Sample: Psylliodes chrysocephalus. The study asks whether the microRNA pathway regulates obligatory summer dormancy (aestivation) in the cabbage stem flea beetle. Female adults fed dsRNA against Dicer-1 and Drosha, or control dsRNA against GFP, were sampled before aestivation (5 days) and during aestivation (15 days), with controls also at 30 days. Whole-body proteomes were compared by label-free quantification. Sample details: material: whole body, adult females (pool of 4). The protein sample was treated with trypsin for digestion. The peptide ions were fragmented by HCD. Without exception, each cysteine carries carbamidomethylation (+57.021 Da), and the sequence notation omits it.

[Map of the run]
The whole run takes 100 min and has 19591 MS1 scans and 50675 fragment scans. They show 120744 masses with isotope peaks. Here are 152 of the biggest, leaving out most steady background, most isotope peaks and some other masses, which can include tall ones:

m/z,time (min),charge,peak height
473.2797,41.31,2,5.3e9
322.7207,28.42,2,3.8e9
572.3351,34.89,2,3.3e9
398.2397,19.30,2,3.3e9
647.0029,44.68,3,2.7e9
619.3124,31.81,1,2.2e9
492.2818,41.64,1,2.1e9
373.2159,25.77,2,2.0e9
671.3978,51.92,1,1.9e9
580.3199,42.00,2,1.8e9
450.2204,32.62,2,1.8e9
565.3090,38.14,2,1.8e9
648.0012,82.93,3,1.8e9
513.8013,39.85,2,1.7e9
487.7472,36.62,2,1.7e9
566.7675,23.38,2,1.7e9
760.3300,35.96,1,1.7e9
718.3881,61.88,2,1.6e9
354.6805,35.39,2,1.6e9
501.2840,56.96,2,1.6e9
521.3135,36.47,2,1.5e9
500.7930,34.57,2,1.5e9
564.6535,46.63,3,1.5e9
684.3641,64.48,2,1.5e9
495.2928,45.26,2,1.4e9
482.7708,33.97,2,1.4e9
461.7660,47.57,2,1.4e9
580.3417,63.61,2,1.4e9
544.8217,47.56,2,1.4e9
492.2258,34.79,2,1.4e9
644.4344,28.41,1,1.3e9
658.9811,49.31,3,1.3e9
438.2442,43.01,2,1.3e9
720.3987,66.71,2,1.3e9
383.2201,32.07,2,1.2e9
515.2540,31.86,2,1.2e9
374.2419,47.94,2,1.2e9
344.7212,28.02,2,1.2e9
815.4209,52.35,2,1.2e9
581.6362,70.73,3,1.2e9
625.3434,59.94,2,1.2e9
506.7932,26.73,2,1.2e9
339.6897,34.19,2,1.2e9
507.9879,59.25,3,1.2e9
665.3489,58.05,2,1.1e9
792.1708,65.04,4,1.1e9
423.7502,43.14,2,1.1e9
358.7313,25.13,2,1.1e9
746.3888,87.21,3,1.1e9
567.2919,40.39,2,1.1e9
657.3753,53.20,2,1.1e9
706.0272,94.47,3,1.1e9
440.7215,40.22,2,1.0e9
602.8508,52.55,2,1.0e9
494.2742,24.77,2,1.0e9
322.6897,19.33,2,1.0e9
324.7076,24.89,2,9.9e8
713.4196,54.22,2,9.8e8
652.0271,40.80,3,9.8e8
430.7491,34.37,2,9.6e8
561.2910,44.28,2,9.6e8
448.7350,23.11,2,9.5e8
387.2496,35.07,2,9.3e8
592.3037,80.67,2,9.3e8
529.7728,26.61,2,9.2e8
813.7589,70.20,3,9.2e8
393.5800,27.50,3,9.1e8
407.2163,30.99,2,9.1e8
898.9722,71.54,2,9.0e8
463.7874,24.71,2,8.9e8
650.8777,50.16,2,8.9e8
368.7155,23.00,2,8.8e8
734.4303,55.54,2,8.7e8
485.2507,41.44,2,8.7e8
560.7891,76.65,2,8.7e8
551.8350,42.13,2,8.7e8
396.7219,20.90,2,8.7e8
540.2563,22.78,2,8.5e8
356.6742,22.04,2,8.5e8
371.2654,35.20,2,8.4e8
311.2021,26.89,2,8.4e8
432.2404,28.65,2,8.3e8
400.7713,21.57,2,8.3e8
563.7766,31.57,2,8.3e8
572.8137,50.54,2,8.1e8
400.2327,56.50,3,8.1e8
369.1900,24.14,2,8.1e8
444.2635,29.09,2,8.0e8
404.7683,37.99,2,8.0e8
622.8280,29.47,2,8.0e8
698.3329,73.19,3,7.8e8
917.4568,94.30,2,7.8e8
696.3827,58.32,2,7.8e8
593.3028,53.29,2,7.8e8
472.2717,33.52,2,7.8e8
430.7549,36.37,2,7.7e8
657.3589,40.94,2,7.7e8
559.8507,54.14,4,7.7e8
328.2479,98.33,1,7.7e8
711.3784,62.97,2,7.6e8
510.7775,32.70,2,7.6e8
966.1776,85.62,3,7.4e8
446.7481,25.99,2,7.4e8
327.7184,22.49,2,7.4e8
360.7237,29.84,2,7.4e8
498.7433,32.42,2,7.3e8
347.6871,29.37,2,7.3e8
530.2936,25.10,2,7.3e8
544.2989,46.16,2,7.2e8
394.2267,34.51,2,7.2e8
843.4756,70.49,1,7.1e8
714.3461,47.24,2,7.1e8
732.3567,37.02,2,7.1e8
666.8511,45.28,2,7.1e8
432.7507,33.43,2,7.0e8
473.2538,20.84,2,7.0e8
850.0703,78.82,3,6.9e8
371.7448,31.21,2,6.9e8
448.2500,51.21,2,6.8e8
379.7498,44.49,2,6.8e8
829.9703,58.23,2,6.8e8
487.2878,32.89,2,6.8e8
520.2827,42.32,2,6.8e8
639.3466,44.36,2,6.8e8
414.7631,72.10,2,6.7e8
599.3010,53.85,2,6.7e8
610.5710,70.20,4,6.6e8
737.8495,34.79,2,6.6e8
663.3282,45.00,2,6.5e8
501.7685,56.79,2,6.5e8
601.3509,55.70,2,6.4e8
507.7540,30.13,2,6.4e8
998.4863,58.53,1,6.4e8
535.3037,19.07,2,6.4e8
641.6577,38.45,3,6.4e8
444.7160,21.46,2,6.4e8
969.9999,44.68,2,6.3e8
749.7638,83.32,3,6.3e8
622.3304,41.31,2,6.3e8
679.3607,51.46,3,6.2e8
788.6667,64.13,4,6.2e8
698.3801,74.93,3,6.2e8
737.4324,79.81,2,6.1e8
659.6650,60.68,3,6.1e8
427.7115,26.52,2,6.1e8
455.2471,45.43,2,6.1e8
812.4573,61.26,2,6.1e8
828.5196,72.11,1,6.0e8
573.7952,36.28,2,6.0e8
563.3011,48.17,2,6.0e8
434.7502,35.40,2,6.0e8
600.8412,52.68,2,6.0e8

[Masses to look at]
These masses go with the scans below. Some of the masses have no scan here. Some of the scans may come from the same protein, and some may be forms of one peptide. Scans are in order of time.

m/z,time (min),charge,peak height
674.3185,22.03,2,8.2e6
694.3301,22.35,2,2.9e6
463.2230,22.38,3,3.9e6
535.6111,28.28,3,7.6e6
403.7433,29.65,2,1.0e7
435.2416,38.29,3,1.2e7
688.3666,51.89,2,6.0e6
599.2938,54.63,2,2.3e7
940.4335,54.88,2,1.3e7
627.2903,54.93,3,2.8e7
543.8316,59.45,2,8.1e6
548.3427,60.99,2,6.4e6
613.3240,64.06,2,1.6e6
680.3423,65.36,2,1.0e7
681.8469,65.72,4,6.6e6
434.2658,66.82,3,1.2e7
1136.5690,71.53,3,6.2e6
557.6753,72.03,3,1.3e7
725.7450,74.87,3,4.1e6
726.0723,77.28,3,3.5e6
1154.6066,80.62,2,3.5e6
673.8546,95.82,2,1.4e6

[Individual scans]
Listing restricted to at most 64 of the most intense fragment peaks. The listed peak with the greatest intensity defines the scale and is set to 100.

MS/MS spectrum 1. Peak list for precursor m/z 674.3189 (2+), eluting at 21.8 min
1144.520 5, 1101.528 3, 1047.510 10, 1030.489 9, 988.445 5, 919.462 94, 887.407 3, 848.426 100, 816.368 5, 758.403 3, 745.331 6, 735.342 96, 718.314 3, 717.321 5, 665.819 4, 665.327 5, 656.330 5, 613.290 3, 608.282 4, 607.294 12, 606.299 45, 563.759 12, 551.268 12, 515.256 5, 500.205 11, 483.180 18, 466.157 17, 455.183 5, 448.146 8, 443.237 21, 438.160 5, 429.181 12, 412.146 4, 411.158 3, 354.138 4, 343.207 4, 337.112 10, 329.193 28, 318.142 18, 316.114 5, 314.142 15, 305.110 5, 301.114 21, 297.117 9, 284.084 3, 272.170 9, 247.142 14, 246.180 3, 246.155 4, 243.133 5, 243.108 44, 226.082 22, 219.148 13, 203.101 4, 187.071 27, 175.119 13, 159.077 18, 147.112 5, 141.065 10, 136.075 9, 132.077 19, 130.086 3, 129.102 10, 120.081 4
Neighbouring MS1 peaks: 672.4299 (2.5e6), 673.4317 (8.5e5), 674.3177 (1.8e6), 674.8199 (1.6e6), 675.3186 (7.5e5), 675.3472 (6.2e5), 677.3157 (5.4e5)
Call: GENQAIEYNGPR
Reliability: 99%
Protein: Protein disulfide-isomerase (PSYICH_LOCUS9341, A0A9P0GF67)
Ions assigned: imm Y 136.08, a2 159.08, y1 175.12, b2 187.07, NQ internal 243.11, IE internal 243.13, y2 272.17, b3-NH3 284.08, b3 301.11, y3 329.19, b4-H2O 411.16, b4-NH3 412.15, y4 443.24, b5-NH3 483.18, b5 500.21, y9-H2O++ 515.26, y5 606.30, b6 613.29, y6-NH3 718.31, y6 735.34, y7 848.43, y8 919.46, y9-NH3 1030.49

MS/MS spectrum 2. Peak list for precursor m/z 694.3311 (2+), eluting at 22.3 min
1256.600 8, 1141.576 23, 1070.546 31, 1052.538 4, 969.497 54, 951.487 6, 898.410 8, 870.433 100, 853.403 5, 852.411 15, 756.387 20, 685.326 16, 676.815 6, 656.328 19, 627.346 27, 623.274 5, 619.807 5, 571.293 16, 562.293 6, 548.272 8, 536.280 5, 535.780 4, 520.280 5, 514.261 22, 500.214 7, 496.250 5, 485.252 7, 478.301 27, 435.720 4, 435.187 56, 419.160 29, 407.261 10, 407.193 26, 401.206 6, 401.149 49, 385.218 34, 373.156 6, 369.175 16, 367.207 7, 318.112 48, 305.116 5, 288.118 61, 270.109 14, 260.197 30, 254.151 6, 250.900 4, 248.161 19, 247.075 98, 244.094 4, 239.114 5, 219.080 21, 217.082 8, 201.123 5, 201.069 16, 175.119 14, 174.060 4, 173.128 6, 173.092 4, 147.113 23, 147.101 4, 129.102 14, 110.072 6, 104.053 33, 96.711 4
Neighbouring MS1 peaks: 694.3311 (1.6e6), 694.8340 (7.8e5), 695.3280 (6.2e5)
Call: MDATVNELEHTK
Reliability: 99%
Protein: Protein disulfide-isomerase (PSYICH_LOCUS9341, A0A9P0GF67)
Ions assigned: imm M 104.05, imm H 110.07, y1-H2O 129.10, y1 147.11, AT internal 173.09, TV-CO internal 173.13, TV internal 201.12, a2 219.08, HT internal 239.11, NE internal 244.09, b2 247.08, y2 248.16, DAT-H2O internal 270.11, DAT internal 288.12, b3 318.11, y3-H2O 367.21, y3 385.22, b4-H2O 401.15, b4 419.16, y7++ 435.72, y8++ 485.25, y4-H2O 496.25, b5-H2O 500.21, y4 514.26, y9++ 535.78, y9++ M+1 536.28, y10-H2O++ 562.29, y10++ 571.29, y11-H2O++ 619.81, y5 627.35, p-H2O++ 685.33, y6 756.39, y7-H2O 852.41, y7-NH3 853.40, y7 870.43, y8-H2O 951.49, y8 969.50, y9-H2O 1052.54, y9 1070.55, y10 1141.58, y11 1256.60

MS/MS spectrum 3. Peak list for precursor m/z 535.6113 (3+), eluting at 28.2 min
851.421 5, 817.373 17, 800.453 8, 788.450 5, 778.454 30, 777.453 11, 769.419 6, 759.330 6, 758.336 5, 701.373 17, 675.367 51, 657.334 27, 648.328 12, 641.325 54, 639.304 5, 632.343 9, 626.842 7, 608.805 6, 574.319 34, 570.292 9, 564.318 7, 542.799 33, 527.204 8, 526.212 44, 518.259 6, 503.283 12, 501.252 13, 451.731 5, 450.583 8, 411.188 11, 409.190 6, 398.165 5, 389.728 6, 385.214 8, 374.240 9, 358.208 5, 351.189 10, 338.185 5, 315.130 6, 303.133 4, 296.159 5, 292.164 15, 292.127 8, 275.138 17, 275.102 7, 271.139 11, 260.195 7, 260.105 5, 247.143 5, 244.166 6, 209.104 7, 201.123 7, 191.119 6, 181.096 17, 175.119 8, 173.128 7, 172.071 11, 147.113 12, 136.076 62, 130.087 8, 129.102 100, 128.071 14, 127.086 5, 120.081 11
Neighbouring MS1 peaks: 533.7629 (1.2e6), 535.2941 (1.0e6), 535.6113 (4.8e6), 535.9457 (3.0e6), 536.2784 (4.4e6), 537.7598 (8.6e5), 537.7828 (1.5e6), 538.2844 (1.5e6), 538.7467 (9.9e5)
Call: YKPPTDDLTAENLK
Reliability: 99%
Protein: Protein disulfide-isomerase (PSYICH_LOCUS9341, A0A9P0GF67)
Ions assigned: y1-H2O 129.10, y1-NH3 130.09, imm Y 136.08, y1 147.11, y2 260.20, b2-NH3 275.14, b2 292.16, PPT internal 296.16, AEN internal 315.13, y6++ 338.19, y3 374.24, b7++ 409.19, PPTD internal 411.19, y4 503.28, PPTDD internal 526.21, b5-NH3 570.29, y5 574.32, y11++ 608.81, y12-H2O++ 648.33, y12++ 657.33, y6 675.37, y7 788.45, b7 817.37

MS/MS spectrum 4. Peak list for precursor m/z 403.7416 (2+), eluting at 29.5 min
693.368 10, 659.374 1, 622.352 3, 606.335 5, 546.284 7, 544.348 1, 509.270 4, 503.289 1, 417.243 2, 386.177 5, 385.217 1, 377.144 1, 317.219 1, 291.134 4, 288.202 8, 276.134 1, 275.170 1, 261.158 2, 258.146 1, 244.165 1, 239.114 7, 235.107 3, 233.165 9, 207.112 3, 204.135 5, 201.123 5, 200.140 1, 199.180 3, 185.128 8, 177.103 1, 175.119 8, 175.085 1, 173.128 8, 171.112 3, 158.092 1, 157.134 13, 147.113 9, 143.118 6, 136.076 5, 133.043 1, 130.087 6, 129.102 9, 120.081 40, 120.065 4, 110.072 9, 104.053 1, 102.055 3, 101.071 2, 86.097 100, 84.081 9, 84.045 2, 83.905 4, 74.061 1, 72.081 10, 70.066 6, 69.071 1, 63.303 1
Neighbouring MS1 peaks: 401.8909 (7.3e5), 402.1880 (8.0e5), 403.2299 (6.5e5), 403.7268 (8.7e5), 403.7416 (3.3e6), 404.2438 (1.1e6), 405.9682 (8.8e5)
Call: LAISFQK
Reliability: 85%
Protein: Nucleolar protein dao-5 (PSYICH_LOCUS6137, A0A9P0CT84)
Ions assigned: imm Q-NH3 84.05, imm K-NH3 84.08, imm L/I 86.10, imm Q 101.07, imm F 120.08, y1-H2O 129.10, y1-NH3 130.09, y1 147.11, a2 157.13, IS-CO internal 173.13, b2 185.13, IS internal 201.12, SF-CO internal 207.11, SF internal 235.11, y2-NH3 258.15, y2 275.17, FQ internal 276.13, y4 509.27, y5 622.35

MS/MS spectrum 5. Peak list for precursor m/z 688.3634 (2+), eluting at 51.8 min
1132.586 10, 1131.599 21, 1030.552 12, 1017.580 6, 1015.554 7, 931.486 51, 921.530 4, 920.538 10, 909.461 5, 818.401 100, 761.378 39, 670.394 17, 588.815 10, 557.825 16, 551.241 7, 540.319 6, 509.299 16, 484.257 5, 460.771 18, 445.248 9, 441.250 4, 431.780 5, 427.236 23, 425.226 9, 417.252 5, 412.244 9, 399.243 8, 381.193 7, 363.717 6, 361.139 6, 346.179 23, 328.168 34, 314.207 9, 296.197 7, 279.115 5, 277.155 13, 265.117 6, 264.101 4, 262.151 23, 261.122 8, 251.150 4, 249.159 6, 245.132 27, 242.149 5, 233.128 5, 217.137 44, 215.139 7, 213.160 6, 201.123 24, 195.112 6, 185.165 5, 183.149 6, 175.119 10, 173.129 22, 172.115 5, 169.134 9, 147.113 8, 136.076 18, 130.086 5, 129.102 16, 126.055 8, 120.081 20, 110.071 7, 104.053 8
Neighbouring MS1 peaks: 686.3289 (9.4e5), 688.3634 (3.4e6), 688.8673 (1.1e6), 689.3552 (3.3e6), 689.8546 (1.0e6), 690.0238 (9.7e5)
Call: LMDPNGILNPYK at M+1
Reliability: 45%
Protein: D-2-hydroxyglutarate dehydrogenase, mitochondrial (PSYICH_LOCUS6930, A0A9P0GDL9), if the peptide is right
Ions assigned: imm M 104.05, y1-H2O 129.10, y1-NH3 130.09, imm Y 136.08, y1 147.11, a2 217.14, b2 245.13, y9 1015.55

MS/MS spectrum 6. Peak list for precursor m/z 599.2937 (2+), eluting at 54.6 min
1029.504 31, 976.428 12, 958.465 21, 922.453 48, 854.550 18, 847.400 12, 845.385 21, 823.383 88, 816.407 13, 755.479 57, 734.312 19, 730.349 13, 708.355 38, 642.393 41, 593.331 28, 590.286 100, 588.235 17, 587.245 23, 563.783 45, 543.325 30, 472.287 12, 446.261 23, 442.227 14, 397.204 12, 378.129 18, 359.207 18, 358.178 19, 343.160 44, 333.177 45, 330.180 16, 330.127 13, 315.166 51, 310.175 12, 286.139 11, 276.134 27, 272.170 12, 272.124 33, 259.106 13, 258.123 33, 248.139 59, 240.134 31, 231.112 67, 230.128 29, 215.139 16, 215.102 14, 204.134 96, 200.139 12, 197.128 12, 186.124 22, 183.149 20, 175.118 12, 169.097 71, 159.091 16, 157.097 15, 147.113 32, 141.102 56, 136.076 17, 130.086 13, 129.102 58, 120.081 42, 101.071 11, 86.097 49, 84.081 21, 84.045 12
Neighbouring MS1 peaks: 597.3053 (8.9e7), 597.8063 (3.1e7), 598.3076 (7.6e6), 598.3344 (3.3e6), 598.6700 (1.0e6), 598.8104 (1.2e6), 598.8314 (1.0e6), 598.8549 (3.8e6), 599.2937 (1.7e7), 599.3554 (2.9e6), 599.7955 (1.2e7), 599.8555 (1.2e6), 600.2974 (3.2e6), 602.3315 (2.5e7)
Call: QFVDDFLEGK
Reliability: 99%
Protein: Protein disulfide-isomerase (PSYICH_LOCUS9341, A0A9P0GF67)
Ions assigned: imm E-H2O 84.05, imm K-NH3 84.08, imm L/I 86.10, a1 101.07, imm F 120.08, y1-H2O 129.10, y1-NH3 130.09, y1 147.11, y2-H2O 186.12, y2 204.13, VD internal 215.10, a2 248.14, b2-H2O 258.12, b2-NH3 259.11, b2 276.13, y3-H2O 315.17, VDD internal 330.13, y3 333.18, b3-NH3 358.18, DDF internal 378.13, y4 446.26, b5-H2O 587.25, b5-NH3 588.24, p-H2O++ 590.29, y5 593.33, y6 708.36, b6-H2O 734.31, y7 823.38, b7-H2O 847.40, y8 922.45

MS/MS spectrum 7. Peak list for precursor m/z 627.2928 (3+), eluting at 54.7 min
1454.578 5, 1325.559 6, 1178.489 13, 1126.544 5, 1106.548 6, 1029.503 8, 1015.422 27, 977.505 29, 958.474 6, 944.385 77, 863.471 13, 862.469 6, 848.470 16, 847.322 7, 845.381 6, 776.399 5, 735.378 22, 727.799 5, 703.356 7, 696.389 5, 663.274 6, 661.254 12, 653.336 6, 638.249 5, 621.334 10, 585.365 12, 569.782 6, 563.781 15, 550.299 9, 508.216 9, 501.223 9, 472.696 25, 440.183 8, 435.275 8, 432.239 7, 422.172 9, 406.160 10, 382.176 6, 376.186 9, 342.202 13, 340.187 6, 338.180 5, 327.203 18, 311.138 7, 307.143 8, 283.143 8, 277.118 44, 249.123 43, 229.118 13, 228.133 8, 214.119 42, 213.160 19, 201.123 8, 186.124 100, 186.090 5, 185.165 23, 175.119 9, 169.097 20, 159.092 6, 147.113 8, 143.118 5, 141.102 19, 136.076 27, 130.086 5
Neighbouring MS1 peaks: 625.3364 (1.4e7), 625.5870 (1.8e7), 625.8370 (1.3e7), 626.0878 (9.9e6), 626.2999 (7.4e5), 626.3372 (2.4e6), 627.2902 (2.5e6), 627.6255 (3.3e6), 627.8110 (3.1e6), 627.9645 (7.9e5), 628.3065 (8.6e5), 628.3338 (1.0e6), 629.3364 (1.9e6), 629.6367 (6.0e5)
Call: NVLVEFYAPWCGHCK
Reliability: 99%
Protein: Protein disulfide-isomerase (PSYICH_LOCUS9341, A0A9P0GF67)
Ions assigned: y1-NH3 130.09, imm Y 136.08, AP-CO internal 141.10, y1 147.11, imm W 159.09, AP internal 169.10, VL-CO internal 185.17, a2 186.12, VE-CO internal 201.12, VL internal 213.16, b2 214.12, VE internal 229.12, FY-CO internal 283.14, y2 307.14, FY internal 311.14, b3 327.20, LVE internal 342.20, VEF internal 376.19, FYA internal 382.18, EFY-H2O internal 422.17, EFY internal 440.18, y7++ 472.70, y4 501.22, y8++ 508.22, PWCGH internal 638.25, y5 661.25, y10++ 663.27, y11++ 727.80, y7 944.39, y8 1015.42, y9 1178.49, y10 1325.56
Further peaks fit a co-eluting peptide: FEELNADLFR (2+, m/z 627.31): y1 175.12, b2 277.12, b3 406.16, y4 550.30, y5 621.33, y6 735.38, y8 977.51, y9 1106.55

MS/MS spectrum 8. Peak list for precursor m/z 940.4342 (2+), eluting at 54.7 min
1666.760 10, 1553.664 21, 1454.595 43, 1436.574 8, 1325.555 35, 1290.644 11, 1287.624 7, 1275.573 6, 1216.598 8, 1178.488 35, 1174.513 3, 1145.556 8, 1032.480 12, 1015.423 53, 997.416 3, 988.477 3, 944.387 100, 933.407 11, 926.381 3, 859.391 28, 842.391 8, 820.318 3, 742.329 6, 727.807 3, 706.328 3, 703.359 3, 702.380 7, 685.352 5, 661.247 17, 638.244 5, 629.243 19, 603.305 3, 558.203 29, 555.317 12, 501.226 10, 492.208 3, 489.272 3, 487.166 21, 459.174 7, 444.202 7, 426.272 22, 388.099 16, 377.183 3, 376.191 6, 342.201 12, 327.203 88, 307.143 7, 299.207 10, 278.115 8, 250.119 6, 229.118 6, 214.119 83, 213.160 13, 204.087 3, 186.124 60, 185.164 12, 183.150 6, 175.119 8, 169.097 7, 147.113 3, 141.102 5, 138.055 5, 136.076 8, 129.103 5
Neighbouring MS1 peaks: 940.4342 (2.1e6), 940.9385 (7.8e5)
The same neutral mass as scan 7, at another charge and at about the same time. Shared peaks include that scan's y1, y2, y4, y7, y8, y9, y10 and y11++.
Call: NVLVEFYAPWCGHCK
Reliability: 99%
Protein: Protein disulfide-isomerase (PSYICH_LOCUS9341, A0A9P0GF67)
Ions assigned: y1-H2O 129.10, imm Y 136.08, AP-CO internal 141.10, y1 147.11, AP internal 169.10, VL-CO internal 185.16, a2 186.12, VL internal 213.16, b2 214.12, VE internal 229.12, a3 299.21, y2 307.14, b3 327.20, LVE internal 342.20, b4 426.27, y3 444.20, LVEF internal 489.27, y4 501.23, b5 555.32, b6-NH3 685.35, b6 702.38, y11++ 727.81, y7 944.39, y8 1015.42, y9 1178.49, y10 1325.56, y11 1454.60, y12 1553.66, y13 1666.76

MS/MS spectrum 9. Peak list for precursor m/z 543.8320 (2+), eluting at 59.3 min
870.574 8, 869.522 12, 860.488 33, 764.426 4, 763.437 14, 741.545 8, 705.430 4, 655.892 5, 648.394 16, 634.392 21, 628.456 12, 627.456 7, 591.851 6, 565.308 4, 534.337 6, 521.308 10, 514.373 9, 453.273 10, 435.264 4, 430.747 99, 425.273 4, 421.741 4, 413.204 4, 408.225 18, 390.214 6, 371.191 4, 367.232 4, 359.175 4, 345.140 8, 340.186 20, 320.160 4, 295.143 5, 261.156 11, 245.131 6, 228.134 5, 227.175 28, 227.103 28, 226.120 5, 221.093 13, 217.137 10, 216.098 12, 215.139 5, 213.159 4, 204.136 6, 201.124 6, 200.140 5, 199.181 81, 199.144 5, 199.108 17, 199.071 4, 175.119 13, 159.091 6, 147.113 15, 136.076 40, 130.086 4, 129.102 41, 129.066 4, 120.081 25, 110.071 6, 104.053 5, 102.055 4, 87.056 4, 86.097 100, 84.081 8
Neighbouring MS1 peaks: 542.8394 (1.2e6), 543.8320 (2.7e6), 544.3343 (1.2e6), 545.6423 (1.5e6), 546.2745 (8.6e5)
Call: LLPELIFNK
Reliability: 99%
Protein: Uncharacterized protein (PSYICH_LOCUS14950, A0A9P0GH31)
Ions assigned: imm K-NH3 84.08, imm L/I 86.10, imm N 87.06, imm E 102.06, imm F 120.08, y1-H2O 129.10, y1-NH3 130.09, y1 147.11, PE-CO internal 199.11, a2 199.18, PE internal 227.10, b2 227.18, y2 261.16, LPE internal 340.19, y3-H2O 390.21, y3 408.23, y7-H2O++ 421.74, a4 425.27, y7++ 430.75, b4-H2O 435.26, b4 453.27, y4 521.31, y5 634.39, y6 763.44, y7 860.49

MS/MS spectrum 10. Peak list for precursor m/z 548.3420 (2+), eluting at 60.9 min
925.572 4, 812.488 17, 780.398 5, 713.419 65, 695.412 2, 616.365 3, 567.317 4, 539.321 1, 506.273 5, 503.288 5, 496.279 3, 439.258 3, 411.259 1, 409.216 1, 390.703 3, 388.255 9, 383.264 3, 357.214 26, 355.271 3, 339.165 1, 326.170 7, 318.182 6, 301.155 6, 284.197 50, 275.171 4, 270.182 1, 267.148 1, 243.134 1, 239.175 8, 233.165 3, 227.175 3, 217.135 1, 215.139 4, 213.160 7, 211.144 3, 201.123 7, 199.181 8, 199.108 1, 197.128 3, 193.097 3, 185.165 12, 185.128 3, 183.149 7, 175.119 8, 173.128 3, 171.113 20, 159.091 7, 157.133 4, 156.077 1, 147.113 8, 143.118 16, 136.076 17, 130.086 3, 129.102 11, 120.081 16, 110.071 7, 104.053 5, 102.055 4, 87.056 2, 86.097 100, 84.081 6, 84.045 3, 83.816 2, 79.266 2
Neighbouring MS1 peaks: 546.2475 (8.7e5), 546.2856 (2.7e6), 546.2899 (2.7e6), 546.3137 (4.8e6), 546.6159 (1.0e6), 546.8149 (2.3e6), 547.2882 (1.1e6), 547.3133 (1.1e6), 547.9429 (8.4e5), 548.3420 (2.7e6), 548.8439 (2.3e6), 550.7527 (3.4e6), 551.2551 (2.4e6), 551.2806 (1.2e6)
Call: GLIVPLDLGAK
Reliability: 99%
Protein: D-2-hydroxyglutarate dehydrogenase, mitochondrial (PSYICH_LOCUS6930, A0A9P0GDL9)
Ions assigned: imm K-NH3 84.08, imm L/I 86.10, y1-H2O 129.10, y1-NH3 130.09, a2 143.12, y1 147.11, b2 171.11, PL-CO internal 183.15, IV-CO internal 185.17, VP internal 197.13, LI-CO internal 199.18, y2-NH3 201.12, PL internal 211.14, IV internal 213.16, LI internal 227.18, y3 275.17, b3 284.20, PLD internal 326.17, a4 355.27, y7++ 357.21, b4 383.26, y4 388.26, PLDL internal 439.26, PLDLG internal 496.28, PLDLGA internal 567.32, y6 616.37, y7-H2O 695.41, y7 713.42, y8 812.49, y9 925.57

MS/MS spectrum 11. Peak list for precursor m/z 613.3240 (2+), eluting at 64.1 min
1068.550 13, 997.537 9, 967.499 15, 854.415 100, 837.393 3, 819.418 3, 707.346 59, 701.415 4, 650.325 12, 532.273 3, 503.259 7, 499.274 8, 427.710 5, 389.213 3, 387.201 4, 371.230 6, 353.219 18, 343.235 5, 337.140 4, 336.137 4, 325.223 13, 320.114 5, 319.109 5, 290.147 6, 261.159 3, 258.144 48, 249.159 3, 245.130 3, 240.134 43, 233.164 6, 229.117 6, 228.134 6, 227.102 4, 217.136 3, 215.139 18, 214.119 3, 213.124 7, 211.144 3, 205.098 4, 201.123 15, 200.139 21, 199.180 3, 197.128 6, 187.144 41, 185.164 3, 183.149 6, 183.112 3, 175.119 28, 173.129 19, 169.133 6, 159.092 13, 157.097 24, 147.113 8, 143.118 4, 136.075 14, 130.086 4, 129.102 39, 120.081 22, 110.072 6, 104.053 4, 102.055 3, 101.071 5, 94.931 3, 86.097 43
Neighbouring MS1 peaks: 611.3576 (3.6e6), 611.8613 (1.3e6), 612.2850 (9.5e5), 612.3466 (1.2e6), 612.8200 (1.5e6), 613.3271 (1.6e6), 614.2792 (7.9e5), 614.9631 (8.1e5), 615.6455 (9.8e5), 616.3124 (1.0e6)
Call: GVTIFGFNVDR at M+1
Reliability: 99%
Protein: Heparanase (PSYICH_LOCUS14586, A0A9P0D9I6)
Ions assigned: imm L/I 86.10, imm F 120.08, a2 129.10, b2 157.10, VT-CO internal 173.13, y1 175.12, VT-H2O internal 183.11, TI-CO internal 187.14, TI-H2O internal 197.13, VT internal 201.12, FG internal 205.10, NV internal 214.12, TI internal 215.14, IF-CO internal 233.16, b3-H2O 240.13, b3 258.14, IF internal 261.16, y2 290.15, a4 343.24, b4-H2O 353.22, b4 371.23, y3 389.21, y7++ 427.71, y4 503.26, y5 650.33, y6 707.35, y7-NH3 837.39, y7 854.42, y8 967.50, y9 1068.55

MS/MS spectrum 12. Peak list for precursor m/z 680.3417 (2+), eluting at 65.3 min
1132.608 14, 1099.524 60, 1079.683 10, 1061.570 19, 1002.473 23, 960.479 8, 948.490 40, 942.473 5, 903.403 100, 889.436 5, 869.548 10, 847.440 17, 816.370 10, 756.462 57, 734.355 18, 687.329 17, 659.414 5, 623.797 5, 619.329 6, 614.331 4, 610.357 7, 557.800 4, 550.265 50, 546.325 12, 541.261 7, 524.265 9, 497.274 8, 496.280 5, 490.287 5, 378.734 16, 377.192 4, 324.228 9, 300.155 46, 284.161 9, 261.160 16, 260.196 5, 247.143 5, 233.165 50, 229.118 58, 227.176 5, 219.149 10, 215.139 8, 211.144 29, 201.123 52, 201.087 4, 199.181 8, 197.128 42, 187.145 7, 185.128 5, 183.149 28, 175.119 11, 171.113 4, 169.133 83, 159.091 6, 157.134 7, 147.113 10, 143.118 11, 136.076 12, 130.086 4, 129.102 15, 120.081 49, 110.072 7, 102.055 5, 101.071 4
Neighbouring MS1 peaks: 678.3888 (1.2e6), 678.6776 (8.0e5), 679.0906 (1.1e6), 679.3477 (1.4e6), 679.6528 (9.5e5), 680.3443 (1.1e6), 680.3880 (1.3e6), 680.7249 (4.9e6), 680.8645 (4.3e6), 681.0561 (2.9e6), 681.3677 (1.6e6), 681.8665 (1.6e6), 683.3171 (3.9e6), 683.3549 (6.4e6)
Call: LFPVSEYFMAR
Reliability: 99%
Protein: microsomal epoxide hydrolase (PSYICH_LOCUS11403, A0A9P0GHE1)
Ions assigned: imm E 102.06, imm F 120.08, imm Y 136.08, y1 175.12, a2 233.17, b2 261.16, PVS internal 284.16, y3 377.19, y4 524.27, y9-H2O++ 541.26, y9++ 550.27, y10++ 623.80, y5 687.33, y6 816.37, y7 903.40, y8 1002.47, y9 1099.52

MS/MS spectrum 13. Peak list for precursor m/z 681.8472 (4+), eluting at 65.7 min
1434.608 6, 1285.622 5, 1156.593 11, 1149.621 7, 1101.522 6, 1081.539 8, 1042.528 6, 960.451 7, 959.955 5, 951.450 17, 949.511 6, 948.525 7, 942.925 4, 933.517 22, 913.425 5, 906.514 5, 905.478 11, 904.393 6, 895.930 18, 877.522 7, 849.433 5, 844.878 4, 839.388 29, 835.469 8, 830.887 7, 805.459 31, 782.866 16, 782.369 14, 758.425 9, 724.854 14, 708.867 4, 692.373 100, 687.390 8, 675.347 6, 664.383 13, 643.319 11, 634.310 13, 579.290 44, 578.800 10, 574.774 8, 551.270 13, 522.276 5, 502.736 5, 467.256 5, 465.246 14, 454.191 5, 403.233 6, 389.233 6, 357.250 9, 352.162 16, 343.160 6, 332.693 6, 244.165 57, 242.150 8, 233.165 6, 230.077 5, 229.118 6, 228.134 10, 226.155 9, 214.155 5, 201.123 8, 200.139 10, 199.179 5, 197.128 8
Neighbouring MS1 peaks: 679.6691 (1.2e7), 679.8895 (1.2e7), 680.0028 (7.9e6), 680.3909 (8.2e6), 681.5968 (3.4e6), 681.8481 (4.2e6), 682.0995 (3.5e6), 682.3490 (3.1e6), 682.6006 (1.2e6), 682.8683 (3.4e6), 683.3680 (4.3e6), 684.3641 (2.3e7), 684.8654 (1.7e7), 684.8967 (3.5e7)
Call: DVHINLIQLNDYEGGHFAAMQLPK at M+1
Reliability: 99%
Protein: microsomal epoxide hydrolase (PSYICH_LOCUS11403, A0A9P0GHE1)
Ions assigned: IN-CO internal 200.14, IQ-CO internal 214.16, y2-H2O 226.16, IN internal 228.13, ND internal 230.08, IQ internal 242.15, y2 244.17, LND internal 343.16, b3 352.16, y3 357.25, b7++ 403.23, b4 465.25, b8++ 467.26, y11++ 578.80, b5 579.29, y12-H2O++ 634.31, y12++ 643.32, b6-NH3 675.35, y6 687.39, b6 692.37, y13++ 724.85, y7 758.43, y14++ 782.37, y14++ M+1 782.87, b7 805.46, y15++ 839.39, y16++ 895.93, b8 933.52, y17-NH3++ 951.45, y17++ 959.96, y17++ M+1 960.45, y11 1156.59

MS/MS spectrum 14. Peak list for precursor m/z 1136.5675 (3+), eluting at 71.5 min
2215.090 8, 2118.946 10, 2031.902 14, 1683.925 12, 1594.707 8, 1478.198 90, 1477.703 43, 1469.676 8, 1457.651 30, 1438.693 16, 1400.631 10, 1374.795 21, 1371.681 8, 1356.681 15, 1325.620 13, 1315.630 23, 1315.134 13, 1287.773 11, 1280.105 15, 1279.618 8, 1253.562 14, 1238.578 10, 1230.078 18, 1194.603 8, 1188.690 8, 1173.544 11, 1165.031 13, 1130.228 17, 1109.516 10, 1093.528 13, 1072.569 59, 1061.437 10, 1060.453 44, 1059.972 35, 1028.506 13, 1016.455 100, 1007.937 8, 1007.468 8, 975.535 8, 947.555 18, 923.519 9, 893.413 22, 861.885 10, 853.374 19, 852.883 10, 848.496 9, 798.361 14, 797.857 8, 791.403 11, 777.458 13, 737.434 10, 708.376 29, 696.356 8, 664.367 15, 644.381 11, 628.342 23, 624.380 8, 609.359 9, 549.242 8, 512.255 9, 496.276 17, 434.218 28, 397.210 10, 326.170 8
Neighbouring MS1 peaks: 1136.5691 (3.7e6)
Call: no reliable match

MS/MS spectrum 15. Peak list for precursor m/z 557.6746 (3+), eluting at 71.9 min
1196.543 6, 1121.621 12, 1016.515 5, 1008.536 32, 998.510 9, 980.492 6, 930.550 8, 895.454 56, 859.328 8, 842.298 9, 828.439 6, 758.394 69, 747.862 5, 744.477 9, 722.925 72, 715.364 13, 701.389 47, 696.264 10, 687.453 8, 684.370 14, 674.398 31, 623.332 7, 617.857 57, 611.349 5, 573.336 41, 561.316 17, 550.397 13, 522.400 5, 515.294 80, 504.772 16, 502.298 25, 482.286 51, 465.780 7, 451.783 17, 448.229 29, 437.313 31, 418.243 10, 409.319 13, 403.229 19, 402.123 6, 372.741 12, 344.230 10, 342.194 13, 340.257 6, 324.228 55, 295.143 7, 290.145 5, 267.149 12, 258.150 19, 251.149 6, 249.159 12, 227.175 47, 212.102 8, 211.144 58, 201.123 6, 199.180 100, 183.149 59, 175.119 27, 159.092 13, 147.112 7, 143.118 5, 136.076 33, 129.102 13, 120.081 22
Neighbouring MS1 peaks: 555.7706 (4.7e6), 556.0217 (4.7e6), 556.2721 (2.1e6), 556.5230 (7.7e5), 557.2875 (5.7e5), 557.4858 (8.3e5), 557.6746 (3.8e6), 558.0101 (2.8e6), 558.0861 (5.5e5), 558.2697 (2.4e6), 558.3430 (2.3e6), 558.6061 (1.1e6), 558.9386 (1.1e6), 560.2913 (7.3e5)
Call: ILPLLILHGWPGSVR
Reliability: 99%
Protein: microsomal epoxide hydrolase (PSYICH_LOCUS11403, A0A9P0GHE1)
Ions assigned: imm W 159.09, y1 175.12, LP-CO internal 183.15, a2 199.18, LP internal 211.14, b2 227.18, LH internal 251.15, y5++ 258.15, b3 324.23, LLI internal 340.26, a4 409.32, y4 418.24, b4 437.31, y8++ 448.23, y13+++ 482.29, y9++ 504.77, y5 515.29, a5 522.40, b5 550.40, y10++ 561.32, y11++ 617.86, y12++ 674.40, PLLILH internal 687.45, y13++ 722.93, y7 758.39, y8 895.45, y9 1008.54, y10 1121.62

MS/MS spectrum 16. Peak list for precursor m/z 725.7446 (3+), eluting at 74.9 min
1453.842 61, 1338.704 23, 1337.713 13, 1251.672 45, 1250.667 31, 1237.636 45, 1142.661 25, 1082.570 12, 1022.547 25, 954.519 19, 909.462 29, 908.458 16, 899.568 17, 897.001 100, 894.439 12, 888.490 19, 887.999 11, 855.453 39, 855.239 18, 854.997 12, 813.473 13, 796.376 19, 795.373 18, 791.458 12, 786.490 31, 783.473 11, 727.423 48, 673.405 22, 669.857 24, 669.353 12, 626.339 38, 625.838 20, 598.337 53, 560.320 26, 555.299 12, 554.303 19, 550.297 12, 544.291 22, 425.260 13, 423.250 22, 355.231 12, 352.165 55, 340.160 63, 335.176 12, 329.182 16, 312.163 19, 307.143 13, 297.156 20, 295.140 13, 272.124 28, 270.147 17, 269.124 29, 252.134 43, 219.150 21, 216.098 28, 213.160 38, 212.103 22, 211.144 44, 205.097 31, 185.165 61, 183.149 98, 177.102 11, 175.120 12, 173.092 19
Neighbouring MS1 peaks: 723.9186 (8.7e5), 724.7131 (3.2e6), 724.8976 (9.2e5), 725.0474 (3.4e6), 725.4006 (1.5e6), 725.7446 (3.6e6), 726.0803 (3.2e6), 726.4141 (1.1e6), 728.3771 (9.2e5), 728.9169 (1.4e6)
Call: ATPLPNGAPTINEILLHYLK
Reliability: 99%
Protein: Nucleolar protein dao-5 (PSYICH_LOCUS6137, A0A9P0CT84)
Ions assigned: b2 173.09, b3-H2O 252.13, PNG internal 269.12, b3 270.15, TIN internal 329.18, PNGA internal 340.16, PLPNGA internal 550.30, y4 560.32, y5 673.41, y12++ 727.42, y6 786.49, y14++ 791.46, y16-H2O++ 888.00, y16-NH3++ 888.49, y16++ 897.00, y7 899.57, y9 1142.66, y12 1453.84

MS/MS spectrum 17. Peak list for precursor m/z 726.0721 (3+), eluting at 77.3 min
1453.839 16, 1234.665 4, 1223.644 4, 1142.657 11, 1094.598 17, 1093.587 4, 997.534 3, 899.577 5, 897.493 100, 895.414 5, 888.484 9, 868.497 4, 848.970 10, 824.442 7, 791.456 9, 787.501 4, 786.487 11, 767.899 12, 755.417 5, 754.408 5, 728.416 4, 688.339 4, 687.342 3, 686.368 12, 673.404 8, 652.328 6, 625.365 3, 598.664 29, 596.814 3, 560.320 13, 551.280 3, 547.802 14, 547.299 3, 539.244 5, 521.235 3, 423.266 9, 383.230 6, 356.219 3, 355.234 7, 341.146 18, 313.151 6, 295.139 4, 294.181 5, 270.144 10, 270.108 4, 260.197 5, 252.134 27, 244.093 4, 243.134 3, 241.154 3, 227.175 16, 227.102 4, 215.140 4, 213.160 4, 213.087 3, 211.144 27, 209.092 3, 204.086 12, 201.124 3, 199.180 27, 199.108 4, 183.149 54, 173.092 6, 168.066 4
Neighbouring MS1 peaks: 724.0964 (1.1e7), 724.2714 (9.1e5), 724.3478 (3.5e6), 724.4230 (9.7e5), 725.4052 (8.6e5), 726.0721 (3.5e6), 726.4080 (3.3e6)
Against scan 16, this peptide measures about 0.98 Da heavier. Shared peaks include scan 16's b3, y4, y5, y6, y7, y9, y12 and y14++. Shifted by that mass, divided by the ion's charge: that scan's y16++ to 897.49.
Call: ATPLPN(+0.98)GAPTINEILLHYLK
Reliability: 99%
Protein: Nucleolar protein dao-5 (PSYICH_LOCUS6137, A0A9P0CT84)
Ions assigned: b2 173.09, PL-CO internal 183.15, TP internal 199.11, IL-CO internal 199.18, PL internal 211.14, PN(+0.98) internal 213.09, TI internal 215.14, IL internal 227.18, EI internal 243.13, NE internal 244.09, b3-H2O 252.13, y2 260.20, PN(+0.98)G internal 270.11, b3 270.14, PN(+0.98)GA internal 341.15, a4 355.23, EIL internal 356.22, b4 383.23, y3 423.27, PN(+0.98)GAPT internal 539.24, PLPN(+0.98)GA internal 551.28, y4 560.32, b7 652.33, y5 673.40, y6 786.49, y14++ 791.46, y15++ 848.97, y16-H2O++ 888.48, y16++ 897.49, y7 899.58, y9 1142.66, y12 1453.84

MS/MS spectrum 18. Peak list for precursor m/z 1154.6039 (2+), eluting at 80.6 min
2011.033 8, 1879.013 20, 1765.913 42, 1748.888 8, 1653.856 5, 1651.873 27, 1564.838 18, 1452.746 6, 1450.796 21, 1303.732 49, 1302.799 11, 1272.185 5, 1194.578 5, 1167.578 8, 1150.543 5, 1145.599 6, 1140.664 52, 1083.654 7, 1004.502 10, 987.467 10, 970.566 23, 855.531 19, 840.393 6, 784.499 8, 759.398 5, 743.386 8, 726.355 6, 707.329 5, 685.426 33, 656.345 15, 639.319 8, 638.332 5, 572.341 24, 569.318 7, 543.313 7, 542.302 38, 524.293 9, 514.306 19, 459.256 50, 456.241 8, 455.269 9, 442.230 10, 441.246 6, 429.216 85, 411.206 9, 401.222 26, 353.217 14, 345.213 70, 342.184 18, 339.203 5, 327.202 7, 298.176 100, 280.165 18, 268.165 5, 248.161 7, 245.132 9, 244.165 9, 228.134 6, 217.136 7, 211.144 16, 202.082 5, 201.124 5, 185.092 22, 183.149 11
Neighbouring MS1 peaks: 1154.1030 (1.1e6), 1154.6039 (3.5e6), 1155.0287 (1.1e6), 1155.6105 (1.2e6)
Call: not identified

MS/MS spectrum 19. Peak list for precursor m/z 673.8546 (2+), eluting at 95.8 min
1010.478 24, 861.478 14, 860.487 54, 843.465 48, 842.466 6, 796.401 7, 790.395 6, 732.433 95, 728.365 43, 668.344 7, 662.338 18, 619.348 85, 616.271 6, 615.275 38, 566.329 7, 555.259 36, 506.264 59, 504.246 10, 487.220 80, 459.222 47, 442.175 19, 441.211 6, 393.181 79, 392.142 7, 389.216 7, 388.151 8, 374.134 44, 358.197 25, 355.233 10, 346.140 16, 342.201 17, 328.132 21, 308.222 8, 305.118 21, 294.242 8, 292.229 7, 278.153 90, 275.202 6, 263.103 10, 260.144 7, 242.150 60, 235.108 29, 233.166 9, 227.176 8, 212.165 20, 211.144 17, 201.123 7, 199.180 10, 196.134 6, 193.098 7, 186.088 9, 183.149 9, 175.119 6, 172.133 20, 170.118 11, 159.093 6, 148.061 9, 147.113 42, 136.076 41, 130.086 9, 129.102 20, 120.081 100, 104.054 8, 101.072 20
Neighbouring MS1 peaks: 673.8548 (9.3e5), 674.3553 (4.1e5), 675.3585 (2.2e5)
Call: (-17.03)-QDFLQLLIDMK
Reliability: 99%
Protein: Cytochrome P450 (PSYICH_LOCUS5628, A0A9P0CM23)
Ions assigned: imm Q 101.07, imm M 104.05, imm F 120.08, y1-H2O 129.10, y1-NH3 130.09, y1 147.11, LL-CO internal 199.18, LL internal 227.18, DF-CO internal 235.11, LQ internal 242.15, y2-H2O 260.14, DF internal 263.10, y2 278.15, LID internal 342.20, a3 346.14, LQL internal 355.23, b3 374.13, FLQ internal 389.22, y3 393.18, a4 459.22, b4 487.22, DFLQ internal 504.25, y4 506.26, b5 615.28, y5 619.35, b6 728.37, y6 732.43, y7-NH3 843.47, y7 860.49

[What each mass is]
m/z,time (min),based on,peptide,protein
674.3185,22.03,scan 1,GENQAIEYNGPR,Protein disulfide-isomerase (A0A9P0GF67)
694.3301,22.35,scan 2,MDATVNELEHTK,Protein disulfide-isomerase (A0A9P0GF67)
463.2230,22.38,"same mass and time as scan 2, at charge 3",MDATVNELEHTK,Protein disulfide-isomerase (A0A9P0GF67)
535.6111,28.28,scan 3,YKPPTDDLTAENLK,Protein disulfide-isomerase (A0A9P0GF67)
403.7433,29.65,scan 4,LAISFQK,Nucleolar protein dao-5 (A0A9P0CT84)
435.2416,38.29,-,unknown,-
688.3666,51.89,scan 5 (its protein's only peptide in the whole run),LMDPNGILNPYK at M+1 (only a guess),"D-2-hydroxyglutarate dehydrogenase, mitochondrial (A0A9P0GDL9), if the peptide is right (rests on one peptide)"
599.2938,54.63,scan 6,QFVDDFLEGK,Protein disulfide-isomerase (A0A9P0GF67)
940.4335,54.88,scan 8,NVLVEFYAPWCGHCK,Protein disulfide-isomerase (A0A9P0GF67)
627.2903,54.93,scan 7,NVLVEFYAPWCGHCK,Protein disulfide-isomerase (A0A9P0GF67)
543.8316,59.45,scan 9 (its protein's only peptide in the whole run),LLPELIFNK,Uncharacterized protein (A0A9P0GH31) (rests on one peptide)
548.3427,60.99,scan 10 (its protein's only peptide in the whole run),GLIVPLDLGAK,"D-2-hydroxyglutarate dehydrogenase, mitochondrial (A0A9P0GDL9) (rests on one peptide)"
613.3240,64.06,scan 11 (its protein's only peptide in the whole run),GVTIFGFNVDR at M+1,Heparanase (A0A9P0D9I6) (rests on one peptide)
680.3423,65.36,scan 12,LFPVSEYFMAR,microsomal epoxide hydrolase (A0A9P0GHE1)
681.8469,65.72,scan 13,DVHINLIQLNDYEGGHFAAMQLPK at M+1,microsomal epoxide hydrolase (A0A9P0GHE1)
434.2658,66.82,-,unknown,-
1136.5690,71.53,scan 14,unknown,-
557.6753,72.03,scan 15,ILPLLILHGWPGSVR,microsomal epoxide hydrolase (A0A9P0GHE1)
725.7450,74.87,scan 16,ATPLPNGAPTINEILLHYLK,Nucleolar protein dao-5 (A0A9P0CT84)
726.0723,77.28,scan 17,ATPLPN(+0.98)GAPTINEILLHYLK,Nucleolar protein dao-5 (A0A9P0CT84)
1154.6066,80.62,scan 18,unknown,-
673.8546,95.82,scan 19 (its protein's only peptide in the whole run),(-17.03)-QDFLQLLIDMK,Cytochrome P450 (A0A9P0CM23) (rests on one peptide)

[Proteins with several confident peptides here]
- Scans 1, 2, 3, 6, 7 and 8: 5 peptides of Protein disulfide-isomerase (PSYICH_LOCUS9341, A0A9P0GF67). These scans cover residues 328-351, 388-402, 426-437 and 450-461 of its 498 residues.
- Scans 4, 16 and 17: 2 peptides of Nucleolar protein dao-5 (PSYICH_LOCUS6137, A0A9P0CT84). These scans cover residues 24-30 and 34-53 of its 661 residues.
- Scans 12, 13 and 15: 3 peptides of microsomal epoxide hydrolase (PSYICH_LOCUS11403, A0A9P0GHE1). These scans cover residues 143-157, 283-293 and 414-437 of its 457 residues.